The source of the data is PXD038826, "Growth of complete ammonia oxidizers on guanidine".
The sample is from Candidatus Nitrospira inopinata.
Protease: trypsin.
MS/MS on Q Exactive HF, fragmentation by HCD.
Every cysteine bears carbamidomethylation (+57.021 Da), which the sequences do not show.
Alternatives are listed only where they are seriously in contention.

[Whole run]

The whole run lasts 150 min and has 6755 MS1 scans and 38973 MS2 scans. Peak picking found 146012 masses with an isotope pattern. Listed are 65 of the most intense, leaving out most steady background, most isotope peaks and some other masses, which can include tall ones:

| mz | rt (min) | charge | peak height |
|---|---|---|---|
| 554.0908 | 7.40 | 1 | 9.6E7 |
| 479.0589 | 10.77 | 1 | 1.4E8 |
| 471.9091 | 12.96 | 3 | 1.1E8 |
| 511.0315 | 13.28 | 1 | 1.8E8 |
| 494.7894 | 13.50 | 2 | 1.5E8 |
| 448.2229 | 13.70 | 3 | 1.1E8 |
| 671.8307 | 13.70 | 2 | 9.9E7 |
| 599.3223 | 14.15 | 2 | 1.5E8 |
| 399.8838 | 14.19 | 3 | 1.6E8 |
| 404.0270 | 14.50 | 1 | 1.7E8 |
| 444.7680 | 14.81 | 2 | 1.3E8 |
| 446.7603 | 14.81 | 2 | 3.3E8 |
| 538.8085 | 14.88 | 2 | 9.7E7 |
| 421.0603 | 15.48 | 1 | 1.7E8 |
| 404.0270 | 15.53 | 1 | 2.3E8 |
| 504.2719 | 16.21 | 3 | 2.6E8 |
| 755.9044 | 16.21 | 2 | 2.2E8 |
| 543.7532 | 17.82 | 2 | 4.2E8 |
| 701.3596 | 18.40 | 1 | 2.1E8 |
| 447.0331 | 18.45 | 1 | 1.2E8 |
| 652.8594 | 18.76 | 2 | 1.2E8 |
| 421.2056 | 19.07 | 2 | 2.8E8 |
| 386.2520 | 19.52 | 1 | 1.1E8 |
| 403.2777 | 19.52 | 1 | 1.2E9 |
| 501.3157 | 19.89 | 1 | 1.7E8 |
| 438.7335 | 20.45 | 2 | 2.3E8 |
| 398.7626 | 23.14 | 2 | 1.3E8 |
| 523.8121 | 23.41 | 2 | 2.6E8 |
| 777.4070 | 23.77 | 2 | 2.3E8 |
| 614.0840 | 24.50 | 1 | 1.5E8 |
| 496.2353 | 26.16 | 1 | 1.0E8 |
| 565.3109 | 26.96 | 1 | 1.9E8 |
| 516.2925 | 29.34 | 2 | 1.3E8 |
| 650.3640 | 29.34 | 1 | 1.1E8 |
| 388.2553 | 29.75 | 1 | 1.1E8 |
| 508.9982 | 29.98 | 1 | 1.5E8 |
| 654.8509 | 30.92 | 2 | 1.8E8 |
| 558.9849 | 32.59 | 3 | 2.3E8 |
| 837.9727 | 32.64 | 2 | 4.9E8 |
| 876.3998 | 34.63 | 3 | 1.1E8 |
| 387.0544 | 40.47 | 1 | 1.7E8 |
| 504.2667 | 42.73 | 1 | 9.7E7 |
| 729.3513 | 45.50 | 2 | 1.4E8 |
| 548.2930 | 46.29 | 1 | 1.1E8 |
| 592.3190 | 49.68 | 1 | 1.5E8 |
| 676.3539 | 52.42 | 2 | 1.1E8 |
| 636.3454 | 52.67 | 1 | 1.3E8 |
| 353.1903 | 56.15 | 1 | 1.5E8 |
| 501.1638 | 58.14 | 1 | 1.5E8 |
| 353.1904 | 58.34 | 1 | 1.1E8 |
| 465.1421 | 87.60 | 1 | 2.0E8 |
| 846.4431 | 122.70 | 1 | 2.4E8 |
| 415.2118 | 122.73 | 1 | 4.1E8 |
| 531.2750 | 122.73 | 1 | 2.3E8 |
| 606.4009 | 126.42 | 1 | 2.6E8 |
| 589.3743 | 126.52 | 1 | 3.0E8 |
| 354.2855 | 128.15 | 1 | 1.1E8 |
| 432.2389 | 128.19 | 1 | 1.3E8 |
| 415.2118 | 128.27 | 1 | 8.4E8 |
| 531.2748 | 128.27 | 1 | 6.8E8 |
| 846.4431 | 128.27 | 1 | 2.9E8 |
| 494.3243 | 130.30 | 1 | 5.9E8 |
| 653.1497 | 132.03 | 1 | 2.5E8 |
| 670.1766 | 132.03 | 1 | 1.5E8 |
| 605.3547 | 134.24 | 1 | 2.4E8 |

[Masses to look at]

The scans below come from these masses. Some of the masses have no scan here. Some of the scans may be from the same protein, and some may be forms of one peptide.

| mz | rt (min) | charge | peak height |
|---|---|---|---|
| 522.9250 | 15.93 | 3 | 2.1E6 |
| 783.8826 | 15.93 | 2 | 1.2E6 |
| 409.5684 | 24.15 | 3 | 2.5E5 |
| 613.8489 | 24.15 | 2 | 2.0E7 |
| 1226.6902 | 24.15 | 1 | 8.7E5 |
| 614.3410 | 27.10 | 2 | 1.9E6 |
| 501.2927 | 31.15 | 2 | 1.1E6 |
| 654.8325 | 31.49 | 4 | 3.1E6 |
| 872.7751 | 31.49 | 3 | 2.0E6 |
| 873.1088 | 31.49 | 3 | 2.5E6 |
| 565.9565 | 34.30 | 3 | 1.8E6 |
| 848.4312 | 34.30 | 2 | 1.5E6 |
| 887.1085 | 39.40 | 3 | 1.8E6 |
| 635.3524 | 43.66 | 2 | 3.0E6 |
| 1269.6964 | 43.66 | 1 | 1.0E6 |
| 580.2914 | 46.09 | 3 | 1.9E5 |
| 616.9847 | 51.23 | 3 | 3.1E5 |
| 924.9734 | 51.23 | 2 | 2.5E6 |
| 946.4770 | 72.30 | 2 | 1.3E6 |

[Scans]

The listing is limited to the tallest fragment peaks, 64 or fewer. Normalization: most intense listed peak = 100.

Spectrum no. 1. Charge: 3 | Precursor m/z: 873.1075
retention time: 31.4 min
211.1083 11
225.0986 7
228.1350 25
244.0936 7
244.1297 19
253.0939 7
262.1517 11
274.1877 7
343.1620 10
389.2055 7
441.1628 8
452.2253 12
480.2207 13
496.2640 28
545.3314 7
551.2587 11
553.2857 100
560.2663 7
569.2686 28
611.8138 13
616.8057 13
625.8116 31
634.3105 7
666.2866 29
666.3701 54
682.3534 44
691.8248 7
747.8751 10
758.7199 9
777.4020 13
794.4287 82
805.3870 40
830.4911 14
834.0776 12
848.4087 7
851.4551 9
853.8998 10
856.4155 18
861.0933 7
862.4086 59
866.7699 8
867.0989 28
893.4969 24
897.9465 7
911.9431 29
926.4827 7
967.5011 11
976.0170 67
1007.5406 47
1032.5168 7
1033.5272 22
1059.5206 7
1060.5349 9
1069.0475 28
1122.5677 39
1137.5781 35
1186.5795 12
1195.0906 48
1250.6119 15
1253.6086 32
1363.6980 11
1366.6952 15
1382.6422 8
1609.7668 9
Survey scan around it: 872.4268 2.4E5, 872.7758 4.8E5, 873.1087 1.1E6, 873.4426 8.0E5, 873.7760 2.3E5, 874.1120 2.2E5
Annotated peaks: y5 at 553.2857, y7 at 794.4287, y17²⁺ at 976.0170, b15²⁺ at 862.4086, y6 at 666.3701, y21²⁺ at 1195.0906, y9 at 1007.5406, b12²⁺ at 682.3534, b14²⁺ at 805.3870, y10 at 1122.5677, y20²⁺ at 1137.5781, y11 at 1253.6086, b11²⁺ at 625.8116, b16²⁺ at 911.9431, b6 at 666.2866, precursor-NH3³⁺ at 867.0989, b10²⁺ at 569.2686, y19²⁺ at 1069.0475, y4 at 496.2640, b2 at 228.1350, y8 at 893.4969, y18²⁺ at 1033.5272, b11 at 1250.6119, y12 at 1366.6952, y7-NH3 at 777.4020, b11-H2O²⁺ at 616.8057, b4 at 480.2207, y21-NH3²⁺ at 1186.5795, b8-H2O²⁺ at 452.2253, b2-NH3 at 211.1083, b12 at 1363.6980, b5 at 551.2587, y17-NH3²⁺ at 967.5011, y2 at 262.1517, b13²⁺ at 747.8751, b15-NH3²⁺ at 853.8998, b3 at 343.1620, y19-NH3²⁺ at 1060.5349, y20³⁺ at 758.7199, b14 at 1609.7668, precursor-H2O³⁺ at 866.7699, y16²⁺ at 926.4827, internal HS at 225.0986, b10-H2O²⁺ at 560.2663, internal DH at 253.0939, b18²⁺ at 1032.5168, internal QD at 244.0936, y7-NH3²⁺ at 389.2055
Best hit: VQDHADVRESILMDNVQIGPHSR picked at isotope +1 (99%)
From: Glucose-1-phosphate adenylyltransferase (glgC, A0A0S4KXV4, Candidatus Nitrospira)

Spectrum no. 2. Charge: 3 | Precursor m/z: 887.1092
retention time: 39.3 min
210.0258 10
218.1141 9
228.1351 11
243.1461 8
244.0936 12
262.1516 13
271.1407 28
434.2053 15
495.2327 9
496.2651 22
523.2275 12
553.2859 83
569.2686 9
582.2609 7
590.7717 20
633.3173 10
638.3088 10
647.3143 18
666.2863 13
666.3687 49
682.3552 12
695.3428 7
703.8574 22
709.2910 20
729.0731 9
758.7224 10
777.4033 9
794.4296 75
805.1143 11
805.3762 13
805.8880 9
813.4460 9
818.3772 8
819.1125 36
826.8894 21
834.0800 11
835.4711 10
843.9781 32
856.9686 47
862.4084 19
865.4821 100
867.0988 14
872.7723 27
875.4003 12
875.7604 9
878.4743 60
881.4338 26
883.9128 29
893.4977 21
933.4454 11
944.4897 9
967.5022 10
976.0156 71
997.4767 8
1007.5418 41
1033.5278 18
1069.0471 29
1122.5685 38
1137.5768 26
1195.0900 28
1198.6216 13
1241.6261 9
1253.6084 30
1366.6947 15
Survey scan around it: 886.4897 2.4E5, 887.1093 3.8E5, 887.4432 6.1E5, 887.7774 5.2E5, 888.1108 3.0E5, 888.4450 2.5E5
Annotated peaks: y5 at 553.2859, y7 at 794.4296, y17²⁺ at 976.0156, y6 at 666.3687, y9 at 1007.5418, y10 at 1122.5685, y11 at 1253.6084, b15²⁺ at 883.9128, y19²⁺ at 1069.0471, b2 at 271.1407, y21²⁺ at 1195.0900, y20²⁺ at 1137.5768, precursor-NH3³⁺ at 881.4338, b12²⁺ at 703.8574, y4 at 496.2651, y8 at 893.4977, b14²⁺ at 826.8894, b10²⁺ at 590.7717, b6 at 709.2910, b11²⁺ at 647.3143, y18²⁺ at 1033.5278, y12 at 1366.6947, y2 at 262.1516, internal QD at 244.0936, b4 at 523.2275, b15-NH3²⁺ at 875.4003, internal VQ at 228.1351, b16²⁺ at 933.4454, y17-NH3²⁺ at 967.5022, b11-H2O²⁺ at 638.3088, y20³⁺ at 758.7224, y7-NH3 at 777.4033, a4 at 495.2327, b17²⁺ at 997.4767, b14-NH3²⁺ at 818.3772, a2 at 243.1461, b10-NH3²⁺ at 582.2609, b12-NH3²⁺ at 695.3428
Best hit: [+43.0058]-VQDHADVRESILMDNVQIGPHSR (75%); alternatively anything else (25%)
From: Glucose-1-phosphate adenylyltransferase (glgC, A0A0S4KXV4, Candidatus Nitrospira), if the peptide is right

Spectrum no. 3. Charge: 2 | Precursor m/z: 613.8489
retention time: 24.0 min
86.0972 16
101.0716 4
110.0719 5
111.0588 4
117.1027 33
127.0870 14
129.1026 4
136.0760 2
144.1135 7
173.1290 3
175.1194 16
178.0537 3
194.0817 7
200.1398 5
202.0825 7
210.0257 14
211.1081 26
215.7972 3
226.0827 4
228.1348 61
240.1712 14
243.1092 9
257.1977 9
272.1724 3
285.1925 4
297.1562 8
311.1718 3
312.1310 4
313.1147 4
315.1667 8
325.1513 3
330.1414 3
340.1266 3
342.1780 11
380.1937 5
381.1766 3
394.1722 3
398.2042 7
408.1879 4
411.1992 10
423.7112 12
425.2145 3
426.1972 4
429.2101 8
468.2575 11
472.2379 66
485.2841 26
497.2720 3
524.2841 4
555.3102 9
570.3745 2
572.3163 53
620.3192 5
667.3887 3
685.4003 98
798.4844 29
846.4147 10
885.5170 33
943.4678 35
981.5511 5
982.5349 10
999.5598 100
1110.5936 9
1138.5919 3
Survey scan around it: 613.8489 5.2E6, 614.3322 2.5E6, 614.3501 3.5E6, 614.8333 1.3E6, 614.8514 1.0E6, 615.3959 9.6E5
Annotated peaks: y9 at 999.5598, y6 at 685.4003, b2 at 228.1348, y5 at 572.3163, y8 at 885.5170, y7 at 798.4844, y4 at 485.2841, b2-NH3 at 211.1081, L/I immonium at 86.0972, y1 at 175.1194, y4-NH3 at 468.2575, b3 at 342.1780, y9-NH3 at 982.5349, b4-H2O at 411.1992, y10-H2O²⁺ at 555.3102, y10-NH3 at 1110.5936, internal QN at 243.1092, b4 at 429.2101, internal NSI at 315.1667, internal NSI-H2O at 297.1562, internal SPNV at 398.2042, internal NS at 202.0825, a2 at 200.1398, y9-H2O at 981.5511, b5-H2O at 524.2841, internal QNS-H2O at 312.1310, Q immonium at 101.0716, internal PNV at 311.1718, internal QNS at 330.1414, b3-NH3 at 325.1513, y6-H2O at 667.3887
Best hit: VQNSILSPNVR (99%)
From: Glucose-1-phosphate adenylyltransferase (glgC, A0A0S4KXV4, Candidatus Nitrospira)

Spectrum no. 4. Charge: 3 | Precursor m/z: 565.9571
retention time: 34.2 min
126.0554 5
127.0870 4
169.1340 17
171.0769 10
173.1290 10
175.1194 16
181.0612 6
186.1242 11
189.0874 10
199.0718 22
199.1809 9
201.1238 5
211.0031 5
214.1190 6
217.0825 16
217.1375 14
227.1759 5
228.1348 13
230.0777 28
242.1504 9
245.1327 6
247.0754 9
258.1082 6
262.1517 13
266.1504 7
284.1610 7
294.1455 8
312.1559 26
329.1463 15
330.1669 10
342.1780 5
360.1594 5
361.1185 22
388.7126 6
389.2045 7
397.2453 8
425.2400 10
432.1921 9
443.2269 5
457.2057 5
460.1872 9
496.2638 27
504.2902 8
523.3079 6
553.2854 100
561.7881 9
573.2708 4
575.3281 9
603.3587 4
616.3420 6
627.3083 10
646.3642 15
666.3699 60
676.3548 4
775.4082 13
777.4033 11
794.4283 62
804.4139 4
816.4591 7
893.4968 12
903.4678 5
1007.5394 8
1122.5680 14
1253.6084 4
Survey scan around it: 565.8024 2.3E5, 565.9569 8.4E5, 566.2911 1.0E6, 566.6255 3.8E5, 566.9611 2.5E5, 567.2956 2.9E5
Annotated peaks: y5 at 553.2854, y7 at 794.4283, y6 at 666.3699, internal DN at 230.0777, y4 at 496.2638, b3-H2O at 312.1559, b2-H2O at 199.0718, internal MDN at 361.1185, y1 at 175.1194, b2 at 217.0825, internal DNV at 329.1463, y10 at 1122.5680, internal LM-CO at 217.1375, y2 at 262.1517, internal VQ at 228.1348, y8 at 893.4968, internal NV-CO at 186.1242, y7-NH3 at 777.4033, b4-H2O at 425.2400, a2 at 189.0874, y11²⁺ at 627.3083, internal SI-CO at 173.1290, b3 at 330.1669, internal IL-CO at 199.1809, internal QI at 242.1504, y10²⁺ at 561.7881, internal MD at 247.0754, internal MDNV at 460.1872, y9 at 1007.5394, y7-NH3²⁺ at 389.2045, y7-H2O²⁺ at 388.7126, internal NV at 214.1190, internal LM at 245.1327, internal SI at 201.1238, internal IL at 227.1759, internal DNVQ at 457.2057, internal NVQ at 342.1780, internal LMD at 360.1594, y11 at 1253.6084
Best hit: ESILMDNVQIGPHSR (99%)
From: Glucose-1-phosphate adenylyltransferase (glgC, A0A0S4KXV4, Candidatus Nitrospira)

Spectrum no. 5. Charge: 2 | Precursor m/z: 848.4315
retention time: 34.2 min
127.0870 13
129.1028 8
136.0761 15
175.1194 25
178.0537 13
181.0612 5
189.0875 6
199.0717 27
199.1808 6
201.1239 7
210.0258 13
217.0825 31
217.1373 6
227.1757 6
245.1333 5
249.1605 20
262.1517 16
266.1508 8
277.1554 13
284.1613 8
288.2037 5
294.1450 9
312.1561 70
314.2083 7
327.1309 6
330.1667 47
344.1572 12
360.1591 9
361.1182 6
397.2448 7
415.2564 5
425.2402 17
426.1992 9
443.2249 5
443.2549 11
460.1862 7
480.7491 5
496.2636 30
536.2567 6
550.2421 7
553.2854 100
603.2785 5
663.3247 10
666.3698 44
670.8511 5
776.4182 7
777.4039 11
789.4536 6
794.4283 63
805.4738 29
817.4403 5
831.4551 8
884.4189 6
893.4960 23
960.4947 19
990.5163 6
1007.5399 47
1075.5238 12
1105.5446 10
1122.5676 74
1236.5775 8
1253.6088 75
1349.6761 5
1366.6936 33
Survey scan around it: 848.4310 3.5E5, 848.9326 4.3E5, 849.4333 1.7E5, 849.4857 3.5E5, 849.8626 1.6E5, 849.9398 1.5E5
The same neutral mass as scan 4, at another charge and at about the same time. Recurring here: that scan's y4, y5, y6, y7, y8, y9, y10 and y11.
Annotated peaks: y5 at 553.2854, y11 at 1253.6088, y10 at 1122.5676, b3-H2O at 312.1561, y7 at 794.4283, b3 at 330.1667, y9 at 1007.5399, y6 at 666.3698, y12 at 1366.6936, b2 at 217.0825, y4 at 496.2636, b2-H2O at 199.0717, y1 at 175.1194, y8 at 893.4960, b4-H2O at 425.2402, y2 at 262.1517, y7-NH3 at 777.4039, b4 at 443.2549, y10-NH3 at 1105.5446, internal LMD at 360.1591, y11-NH3 at 1236.5775, internal MDNV at 460.1862, internal SI at 201.1239, y7-H2O at 776.4182, internal SIL at 314.2083, b8-H2O at 884.4189, internal MDN at 361.1182, y5-NH3 at 536.2567, a2 at 189.0875, y9-NH3 at 990.5163, internal IL-CO at 199.1808, internal IL at 227.1757, internal LM-CO at 217.1373, a4 at 415.2564, internal LM at 245.1333, y12-NH3 at 1349.6761
Best hit: ESILMDNVQIGPHSR (99%)
From: Glucose-1-phosphate adenylyltransferase (glgC, A0A0S4KXV4, Candidatus Nitrospira)

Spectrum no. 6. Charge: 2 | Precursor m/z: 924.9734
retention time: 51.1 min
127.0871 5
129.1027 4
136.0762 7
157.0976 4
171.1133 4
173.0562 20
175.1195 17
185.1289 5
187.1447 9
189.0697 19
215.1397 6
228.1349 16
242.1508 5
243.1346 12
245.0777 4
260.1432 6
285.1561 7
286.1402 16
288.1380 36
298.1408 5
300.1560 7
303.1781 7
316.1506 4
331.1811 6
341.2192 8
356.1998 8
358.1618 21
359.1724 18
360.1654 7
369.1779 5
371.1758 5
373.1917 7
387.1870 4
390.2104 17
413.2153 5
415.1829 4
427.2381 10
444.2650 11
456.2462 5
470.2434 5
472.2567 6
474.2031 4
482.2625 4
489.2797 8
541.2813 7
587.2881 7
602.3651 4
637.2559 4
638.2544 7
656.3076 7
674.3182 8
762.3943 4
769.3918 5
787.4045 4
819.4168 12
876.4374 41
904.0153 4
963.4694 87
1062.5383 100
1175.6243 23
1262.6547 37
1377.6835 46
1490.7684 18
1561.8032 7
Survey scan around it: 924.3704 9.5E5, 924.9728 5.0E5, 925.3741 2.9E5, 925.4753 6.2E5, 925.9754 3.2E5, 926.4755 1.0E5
Annotated peaks: y11 at 1062.5383, y10 at 963.4694, y14 at 1377.6835, y9 at 876.4374, y13 at 1262.6547, b3 at 288.1380, y12 at 1175.6243, b2 at 189.0697, b4 at 359.1724, y15 at 1490.7684, y4 at 390.2104, y1 at 175.1195, internal GVA at 228.1349, y8 at 819.4168, a5 at 444.2650, internal GVAL at 341.2192, y5 at 489.2797, b7 at 674.3182, b7-H2O at 656.3076, y16 at 1561.8032, b6 at 587.2881, y3 at 303.1781, internal ALD at 300.1560, internal CIV at 373.1917, a3 at 260.1432, b5 at 472.2567, a4 at 331.1811, internal AL at 185.1289, internal LDS-H2O at 298.1408, b8-H2O at 769.3918, internal GV-CO at 129.1027, internal ALDS at 387.1870, internal GV at 157.0976, internal LDS at 316.1506, y7 at 762.3943, internal VA at 171.1133, b8 at 787.4045, y6 at 602.3651
Best hit: MGVALDSIVSGGCIVSGAR (99%)
From: Glucose-1-phosphate adenylyltransferase (glgC, A0A0S4KXV4, Candidatus Nitrospira)

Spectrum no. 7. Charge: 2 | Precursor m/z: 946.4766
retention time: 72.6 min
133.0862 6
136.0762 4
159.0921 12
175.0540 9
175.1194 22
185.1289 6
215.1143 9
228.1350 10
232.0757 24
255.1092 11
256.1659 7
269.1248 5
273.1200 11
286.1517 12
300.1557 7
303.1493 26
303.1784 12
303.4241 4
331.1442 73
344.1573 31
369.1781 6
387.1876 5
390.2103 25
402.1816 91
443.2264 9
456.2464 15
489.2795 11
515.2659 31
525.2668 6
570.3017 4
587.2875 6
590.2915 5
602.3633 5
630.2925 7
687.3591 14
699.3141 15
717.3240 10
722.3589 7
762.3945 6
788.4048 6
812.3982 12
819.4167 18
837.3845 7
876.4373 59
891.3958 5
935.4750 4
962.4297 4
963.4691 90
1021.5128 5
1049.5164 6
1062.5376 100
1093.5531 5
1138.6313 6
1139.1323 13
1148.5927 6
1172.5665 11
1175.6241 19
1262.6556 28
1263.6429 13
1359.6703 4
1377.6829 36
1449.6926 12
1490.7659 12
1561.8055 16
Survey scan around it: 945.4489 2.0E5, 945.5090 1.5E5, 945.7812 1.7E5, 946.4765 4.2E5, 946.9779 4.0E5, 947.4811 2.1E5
Against scan 6, this peptide measures about 43.01 Da heavier. Shared peaks include that scan's y9, y10, y11, y12, y13, y14, y15 and y16. Shifted by that mass: that scan's b2 to 232.0757, b3 to 331.1442, b4 to 402.1816, b5 to 515.2659, b6 to 630.2925.
Annotated peaks: y11 at 1062.5376, b4 at 402.1816, y10 at 963.4691, b3 at 331.1442, y9 at 876.4373, y14 at 1377.6829, b5 at 515.2659, y13 at 1262.6556, a3 at 303.1493, y4 at 390.2103, b2 at 232.0757, y1 at 175.1194, y12 at 1175.6241, y8 at 819.4167, y16 at 1561.8055, b7-H2O at 699.3141, y15 at 1490.7659, y3-NH3 at 286.1517, y3 at 303.1784, b8-H2O at 812.3982, y5 at 489.2795, b7 at 717.3240, internal GVA at 228.1350, b1 at 175.0540, b6 at 630.2925, internal ALD at 300.1557, internal AL at 185.1289, y7 at 762.3945, internal ALDS at 387.1876, y6 at 602.3633, y14-H2O at 1359.6703
Best hit: [+43.0058]-MGVALDSIVSGGCIVSGAR (90%)
From: Glucose-1-phosphate adenylyltransferase (glgC, A0A0S4KXV4, Candidatus Nitrospira)

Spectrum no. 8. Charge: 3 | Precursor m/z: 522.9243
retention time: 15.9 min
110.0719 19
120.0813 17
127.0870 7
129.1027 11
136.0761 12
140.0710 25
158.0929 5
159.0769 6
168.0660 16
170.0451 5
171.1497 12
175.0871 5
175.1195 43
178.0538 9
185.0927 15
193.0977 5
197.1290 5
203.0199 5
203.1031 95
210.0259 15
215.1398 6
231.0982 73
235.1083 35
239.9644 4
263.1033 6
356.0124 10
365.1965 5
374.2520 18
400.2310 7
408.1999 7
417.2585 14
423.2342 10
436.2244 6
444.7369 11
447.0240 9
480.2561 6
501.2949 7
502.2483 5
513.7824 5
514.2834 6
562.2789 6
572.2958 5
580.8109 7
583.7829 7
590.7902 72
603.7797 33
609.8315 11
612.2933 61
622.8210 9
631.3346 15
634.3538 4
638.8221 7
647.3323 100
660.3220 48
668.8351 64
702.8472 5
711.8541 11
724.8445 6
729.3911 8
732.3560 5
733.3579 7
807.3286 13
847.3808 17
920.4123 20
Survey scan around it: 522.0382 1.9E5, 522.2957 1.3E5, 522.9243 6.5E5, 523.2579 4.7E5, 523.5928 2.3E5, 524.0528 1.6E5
Annotated peaks: a2 at 203.1031, b2 at 231.0982, y11²⁺ at 668.8351, y10²⁺ at 612.2933, y11-NH3²⁺ at 660.3220, y1 at 175.1195, y10-NH3²⁺ at 603.7797, y3 at 417.2585, Y immonium at 136.0761, y7²⁺ at 444.7369, y3-NH3 at 400.2310, y12²⁺ at 733.3579, y9²⁺ at 583.7829, y7-NH3²⁺ at 436.2244, y12-NH3²⁺ at 724.8445, y1-NH3 at 158.0929, y8²⁺ at 502.2483
Best hit: TEIGYDREADAK[+43.0058]R (85%); alternatively anything else (15%)
From: Glucose-1-phosphate adenylyltransferase (glgC, A0A0S4KXV4, Candidatus Nitrospira)

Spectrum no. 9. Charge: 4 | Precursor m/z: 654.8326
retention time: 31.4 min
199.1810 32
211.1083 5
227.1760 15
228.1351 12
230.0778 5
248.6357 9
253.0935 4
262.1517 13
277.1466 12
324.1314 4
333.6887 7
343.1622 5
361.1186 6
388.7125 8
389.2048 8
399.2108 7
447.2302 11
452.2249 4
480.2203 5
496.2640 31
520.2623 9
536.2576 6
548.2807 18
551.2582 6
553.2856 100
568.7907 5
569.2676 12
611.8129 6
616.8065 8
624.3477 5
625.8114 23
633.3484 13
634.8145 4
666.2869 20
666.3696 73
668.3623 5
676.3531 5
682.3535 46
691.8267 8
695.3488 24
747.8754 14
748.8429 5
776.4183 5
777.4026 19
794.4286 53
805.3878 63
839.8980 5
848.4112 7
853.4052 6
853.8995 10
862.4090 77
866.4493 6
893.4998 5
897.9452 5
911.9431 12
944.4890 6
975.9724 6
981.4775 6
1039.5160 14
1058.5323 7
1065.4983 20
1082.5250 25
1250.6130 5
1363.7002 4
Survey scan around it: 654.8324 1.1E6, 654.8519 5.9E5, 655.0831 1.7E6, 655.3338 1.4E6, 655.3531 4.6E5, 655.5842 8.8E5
Relative to scan 4, this peptide measures about 920.45 Da heavier. The peaks in common include scan 4's y2, y4, y5, y6, y7 and y8. Shifted by that mass: scan 4's b3 to 1250.6130 (b11 here).
Annotated peaks: y5 at 553.2856, b15²⁺ at 862.4090, y6 at 666.3696, b14²⁺ at 805.3878, y7 at 794.4286, b12²⁺ at 682.3535, internal IL-CO at 199.1810, y4 at 496.2640, b11²⁺ at 625.8114, b6 at 666.2869, y7-NH3 at 777.4026, internal IL at 227.1760, b13²⁺ at 747.8754, y2 at 262.1517, b16²⁺ at 911.9431, b10²⁺ at 569.2676, b2 at 228.1351, y5²⁺ at 277.1466, b15-NH3²⁺ at 853.8995, y4²⁺ at 248.6357, b11-H2O²⁺ at 616.8065, y7-NH3²⁺ at 389.2048, y7-H2O²⁺ at 388.7125, y6²⁺ at 333.6887, y3 at 399.2108, b15-H2O²⁺ at 853.4052, y5-NH3 at 536.2576, b17²⁺ at 975.9724, internal MDN at 361.1186, b5 at 551.2582, b11 at 1250.6130, b2-NH3 at 211.1083, y8 at 893.4998, internal DN at 230.0778, b4 at 480.2203, b3 at 343.1622, y7-H2O at 776.4183, internal DH at 253.0935, internal DHA at 324.1314, b12 at 1363.7002, b8-H2O²⁺ at 452.2249
Best hit: VQDHADVRESILMDNVQIGPHSR (99%)
From: Glucose-1-phosphate adenylyltransferase (glgC, A0A0S4KXV4, Candidatus Nitrospira)

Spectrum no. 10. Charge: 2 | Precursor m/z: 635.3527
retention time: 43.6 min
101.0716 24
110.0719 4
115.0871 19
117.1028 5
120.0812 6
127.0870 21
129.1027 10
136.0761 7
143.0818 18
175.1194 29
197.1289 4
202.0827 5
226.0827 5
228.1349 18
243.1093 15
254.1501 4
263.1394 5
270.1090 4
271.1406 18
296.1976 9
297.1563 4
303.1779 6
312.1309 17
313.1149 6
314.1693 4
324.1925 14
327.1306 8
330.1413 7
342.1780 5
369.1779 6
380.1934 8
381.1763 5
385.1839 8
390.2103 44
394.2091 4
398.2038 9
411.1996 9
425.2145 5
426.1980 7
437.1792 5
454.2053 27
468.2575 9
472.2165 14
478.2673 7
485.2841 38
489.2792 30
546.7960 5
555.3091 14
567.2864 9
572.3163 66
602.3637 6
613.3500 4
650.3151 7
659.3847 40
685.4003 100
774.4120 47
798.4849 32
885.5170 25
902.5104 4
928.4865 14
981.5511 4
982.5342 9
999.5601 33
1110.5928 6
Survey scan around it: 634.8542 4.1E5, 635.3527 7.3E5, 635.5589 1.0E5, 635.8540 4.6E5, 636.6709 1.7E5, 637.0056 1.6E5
Relative to scan 3, this peptide measures about 43.01 Da heavier. The peaks in common include scan 3's y1, y4, y5, y6, y7, y8 and y9. Shifted by that mass: that scan's b2 to 271.1406, b3 to 385.1839, b4 to 472.2165.
Annotated peaks: y6 at 685.4003, y5 at 572.3163, y4 at 485.2841, y9 at 999.5601, y7 at 798.4849, y1 at 175.1194, b4-H2O at 454.2053, y8 at 885.5170, Q immonium at 101.0716, a1 at 115.0871, b2 at 271.1406, b1 at 143.0818, internal QNS-H2O at 312.1309, internal QN at 243.1093, b4 at 472.2165, y10-H2O²⁺ at 555.3091, y4-NH3 at 468.2575, y9-NH3 at 982.5342, b5-H2O at 567.2864, internal SPNV at 398.2038, b3 at 385.1839, internal QNS at 330.1413, y10-NH3 at 1110.5928, internal NS at 202.0827, y9-H2O at 981.5511
Best hit: [+43.0058]-VQNSILSPNVR (90%)
From: Glucose-1-phosphate adenylyltransferase (glgC, A0A0S4KXV4, Candidatus Nitrospira)

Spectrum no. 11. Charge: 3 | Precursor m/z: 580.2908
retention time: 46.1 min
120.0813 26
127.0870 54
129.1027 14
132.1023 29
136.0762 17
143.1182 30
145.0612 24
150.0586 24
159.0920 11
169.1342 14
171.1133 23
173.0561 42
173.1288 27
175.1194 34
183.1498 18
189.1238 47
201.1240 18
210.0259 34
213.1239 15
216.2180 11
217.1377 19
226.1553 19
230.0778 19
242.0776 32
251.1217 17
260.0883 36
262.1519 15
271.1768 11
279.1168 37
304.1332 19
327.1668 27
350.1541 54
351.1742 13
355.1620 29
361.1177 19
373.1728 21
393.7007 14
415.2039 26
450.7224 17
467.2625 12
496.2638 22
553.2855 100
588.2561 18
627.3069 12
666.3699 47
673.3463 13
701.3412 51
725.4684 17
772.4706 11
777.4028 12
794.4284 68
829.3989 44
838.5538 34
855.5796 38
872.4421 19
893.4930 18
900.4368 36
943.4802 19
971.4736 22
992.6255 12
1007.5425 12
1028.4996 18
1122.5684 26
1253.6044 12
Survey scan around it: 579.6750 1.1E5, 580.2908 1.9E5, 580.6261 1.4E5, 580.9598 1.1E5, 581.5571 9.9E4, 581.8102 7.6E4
Against scan 4, the neutral mass is about 43.00 Da heavier. Shared peaks include that scan's y5, y6, y7, y8, y9, y10, y11 and y11²⁺. Moved by the same mass: that scan's b2 to 260.0883, b3 to 373.1728.
Annotated peaks: y5 at 553.2855, y7 at 794.4284, y6 at 666.3699, b1 at 173.0561, b2 at 260.0883, y1 at 175.1194, b2-H2O at 242.0776, b3-H2O at 355.1620, y10 at 1122.5684, a1 at 145.0612, y4 at 496.2638, b3 at 373.1728, internal MDN at 361.1177, y8 at 893.4930, y2 at 262.1519, y9 at 1007.5425, y11²⁺ at 627.3069, y7-NH3 at 777.4028, y11 at 1253.6044
Best hit: [+43.0058]-ESILMDNVQIGPHSR (90%)
From: Glucose-1-phosphate adenylyltransferase (glgC, A0A0S4KXV4, Candidatus Nitrospira)

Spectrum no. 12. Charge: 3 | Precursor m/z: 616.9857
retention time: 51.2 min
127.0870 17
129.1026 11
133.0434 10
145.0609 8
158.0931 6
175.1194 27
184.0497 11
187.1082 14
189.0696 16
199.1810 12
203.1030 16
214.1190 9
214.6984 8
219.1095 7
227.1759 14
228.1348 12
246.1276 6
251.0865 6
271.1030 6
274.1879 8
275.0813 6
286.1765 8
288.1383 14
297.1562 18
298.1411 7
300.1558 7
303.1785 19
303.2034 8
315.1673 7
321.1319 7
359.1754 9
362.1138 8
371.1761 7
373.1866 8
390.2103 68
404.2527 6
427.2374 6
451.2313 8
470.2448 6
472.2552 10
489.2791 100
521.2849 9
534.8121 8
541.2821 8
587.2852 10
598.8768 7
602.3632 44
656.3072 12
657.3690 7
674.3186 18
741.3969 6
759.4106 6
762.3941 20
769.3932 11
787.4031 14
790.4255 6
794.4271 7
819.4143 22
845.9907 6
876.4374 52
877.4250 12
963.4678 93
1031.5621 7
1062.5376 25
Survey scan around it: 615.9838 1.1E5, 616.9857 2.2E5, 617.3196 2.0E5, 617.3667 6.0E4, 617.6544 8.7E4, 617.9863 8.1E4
The same neutral mass as scan 6, at another charge and at about the same time. Shared peaks include that scan's y4, y5, y6, y7, y8, y9, y10 and y11.
Annotated peaks: y5 at 489.2791, y10 at 963.4678, y4 at 390.2103, y9 at 876.4374, y6 at 602.3632, y1 at 175.1194, y11 at 1062.5376, y8 at 819.4143, y7 at 762.3941, y3 at 303.1785, b7 at 674.3186, b2 at 189.0696, b8 at 787.4031, internal VS at 187.1082, b3 at 288.1383, internal GVA at 228.1348, b7-H2O at 656.3072, b8-H2O at 769.3932, C(cam) immonium at 133.0434, b5 at 472.2552, b6 at 587.2852, b4 at 359.1754, y4-NH3 at 373.1866, internal SGGC at 362.1138, internal SG at 145.0609, internal ALD at 300.1558, internal VSGA at 315.1673, internal GGC at 275.0813, y1-NH3 at 158.0931, a8 at 759.4106
Best hit: MGVALDSIVSGGCIVSGAR (99%)
From: Glucose-1-phosphate adenylyltransferase (glgC, A0A0S4KXV4, Candidatus Nitrospira)

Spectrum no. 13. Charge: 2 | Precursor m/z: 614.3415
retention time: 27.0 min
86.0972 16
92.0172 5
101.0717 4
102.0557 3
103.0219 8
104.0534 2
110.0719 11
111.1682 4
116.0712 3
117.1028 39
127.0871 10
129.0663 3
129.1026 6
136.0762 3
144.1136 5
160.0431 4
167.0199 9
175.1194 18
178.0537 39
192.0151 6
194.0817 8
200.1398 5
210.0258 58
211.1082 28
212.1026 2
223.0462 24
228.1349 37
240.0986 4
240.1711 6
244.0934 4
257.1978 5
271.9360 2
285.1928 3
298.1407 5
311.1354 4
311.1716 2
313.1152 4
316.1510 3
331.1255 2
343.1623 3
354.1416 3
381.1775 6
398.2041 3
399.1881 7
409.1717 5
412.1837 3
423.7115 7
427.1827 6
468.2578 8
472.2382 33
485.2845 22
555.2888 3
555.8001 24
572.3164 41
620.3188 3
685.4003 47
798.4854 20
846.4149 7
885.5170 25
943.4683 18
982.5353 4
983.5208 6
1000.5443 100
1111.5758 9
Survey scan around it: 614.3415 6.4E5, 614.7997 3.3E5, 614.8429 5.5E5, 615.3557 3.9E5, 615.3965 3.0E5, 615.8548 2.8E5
Against scan 3, this peptide measures about 0.99 Da heavier. Recurring here: that scan's b2, y1, y4, y5, y6, y7 and y8. Moved by the same mass: scan 3's b3 to 343.1623, y9 to 1000.5443.
Annotated peaks: y9 at 1000.5443, y6 at 685.4003, y5 at 572.3164, b2 at 228.1349, b2-NH3 at 211.1082, y8 at 885.5170, y10-H2O²⁺ at 555.8001, y4 at 485.2845, y7 at 798.4854, y1 at 175.1194, L/I immonium at 86.0972, y10-NH3 at 1111.5758, y4-NH3 at 468.2578, y9-NH3 at 983.5208, a2 at 200.1398, internal N[+0.9840]SI-H2O at 298.1407, internal QN[+0.9840] at 244.0934, internal QN[+0.9840]S-H2O at 313.1152, y9-H2O at 982.5353, Q immonium at 101.0717, internal SPNV at 398.2041, internal N[+0.9840]SI at 316.1510, b4-H2O at 412.1837, b3 at 343.1623, y5-NH3 at 555.2888, internal PNV at 311.1716, internal PN at 212.1026, internal QN[+0.9840]S at 331.1255
Best hit: VQN[+0.9840]SILSPNVR (99%)
From: Glucose-1-phosphate adenylyltransferase (glgC, A0A0S4KXV4, Candidatus Nitrospira)

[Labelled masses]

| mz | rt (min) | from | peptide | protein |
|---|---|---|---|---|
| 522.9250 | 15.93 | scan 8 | TEIGYDREADAK[+43.0058]R | glgC |
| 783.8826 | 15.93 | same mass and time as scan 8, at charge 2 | TEIGYDREADAK[+43.0058]R | glgC |
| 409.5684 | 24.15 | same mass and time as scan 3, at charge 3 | VQNSILSPNVR | glgC |
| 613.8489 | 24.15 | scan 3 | VQNSILSPNVR | glgC |
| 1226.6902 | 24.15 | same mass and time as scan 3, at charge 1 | VQNSILSPNVR | glgC |
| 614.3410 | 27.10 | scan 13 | VQN[+0.9840]SILSPNVR | glgC |
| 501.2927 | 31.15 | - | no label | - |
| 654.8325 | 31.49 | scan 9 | VQDHADVRESILMDNVQIGPHSR | glgC |
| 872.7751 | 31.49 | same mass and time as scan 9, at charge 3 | VQDHADVRESILMDNVQIGPHSR | glgC |
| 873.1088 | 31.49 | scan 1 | VQDHADVRESILMDNVQIGPHSR picked at isotope +1 | glgC |
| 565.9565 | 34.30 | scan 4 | ESILMDNVQIGPHSR | glgC |
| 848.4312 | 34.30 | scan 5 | ESILMDNVQIGPHSR | glgC |
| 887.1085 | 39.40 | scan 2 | [+43.0058]-VQDHADVRESILMDNVQIGPHSR (uncertain) | glgC, if the peptide is right |
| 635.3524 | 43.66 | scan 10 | [+43.0058]-VQNSILSPNVR | glgC |
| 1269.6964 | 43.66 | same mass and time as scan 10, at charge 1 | [+43.0058]-VQNSILSPNVR | glgC |
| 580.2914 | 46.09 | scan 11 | [+43.0058]-ESILMDNVQIGPHSR | glgC |
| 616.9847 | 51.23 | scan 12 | MGVALDSIVSGGCIVSGAR | glgC |
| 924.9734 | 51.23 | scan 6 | MGVALDSIVSGGCIVSGAR | glgC |
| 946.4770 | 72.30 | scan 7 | [+43.0058]-MGVALDSIVSGGCIVSGAR | glgC |

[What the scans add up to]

- Scans 1, 3, 4, 5, 6, 7, 8, 9, 10, 11, 12 and 13: 5 peptides of Glucose-1-phosphate adenylyltransferase (glgC, A0A0S4KXV4, Candidatus Nitrospira). These scans cover residues 308-360 and 376-388 of its 413 residues. Scan 2 may belong here too.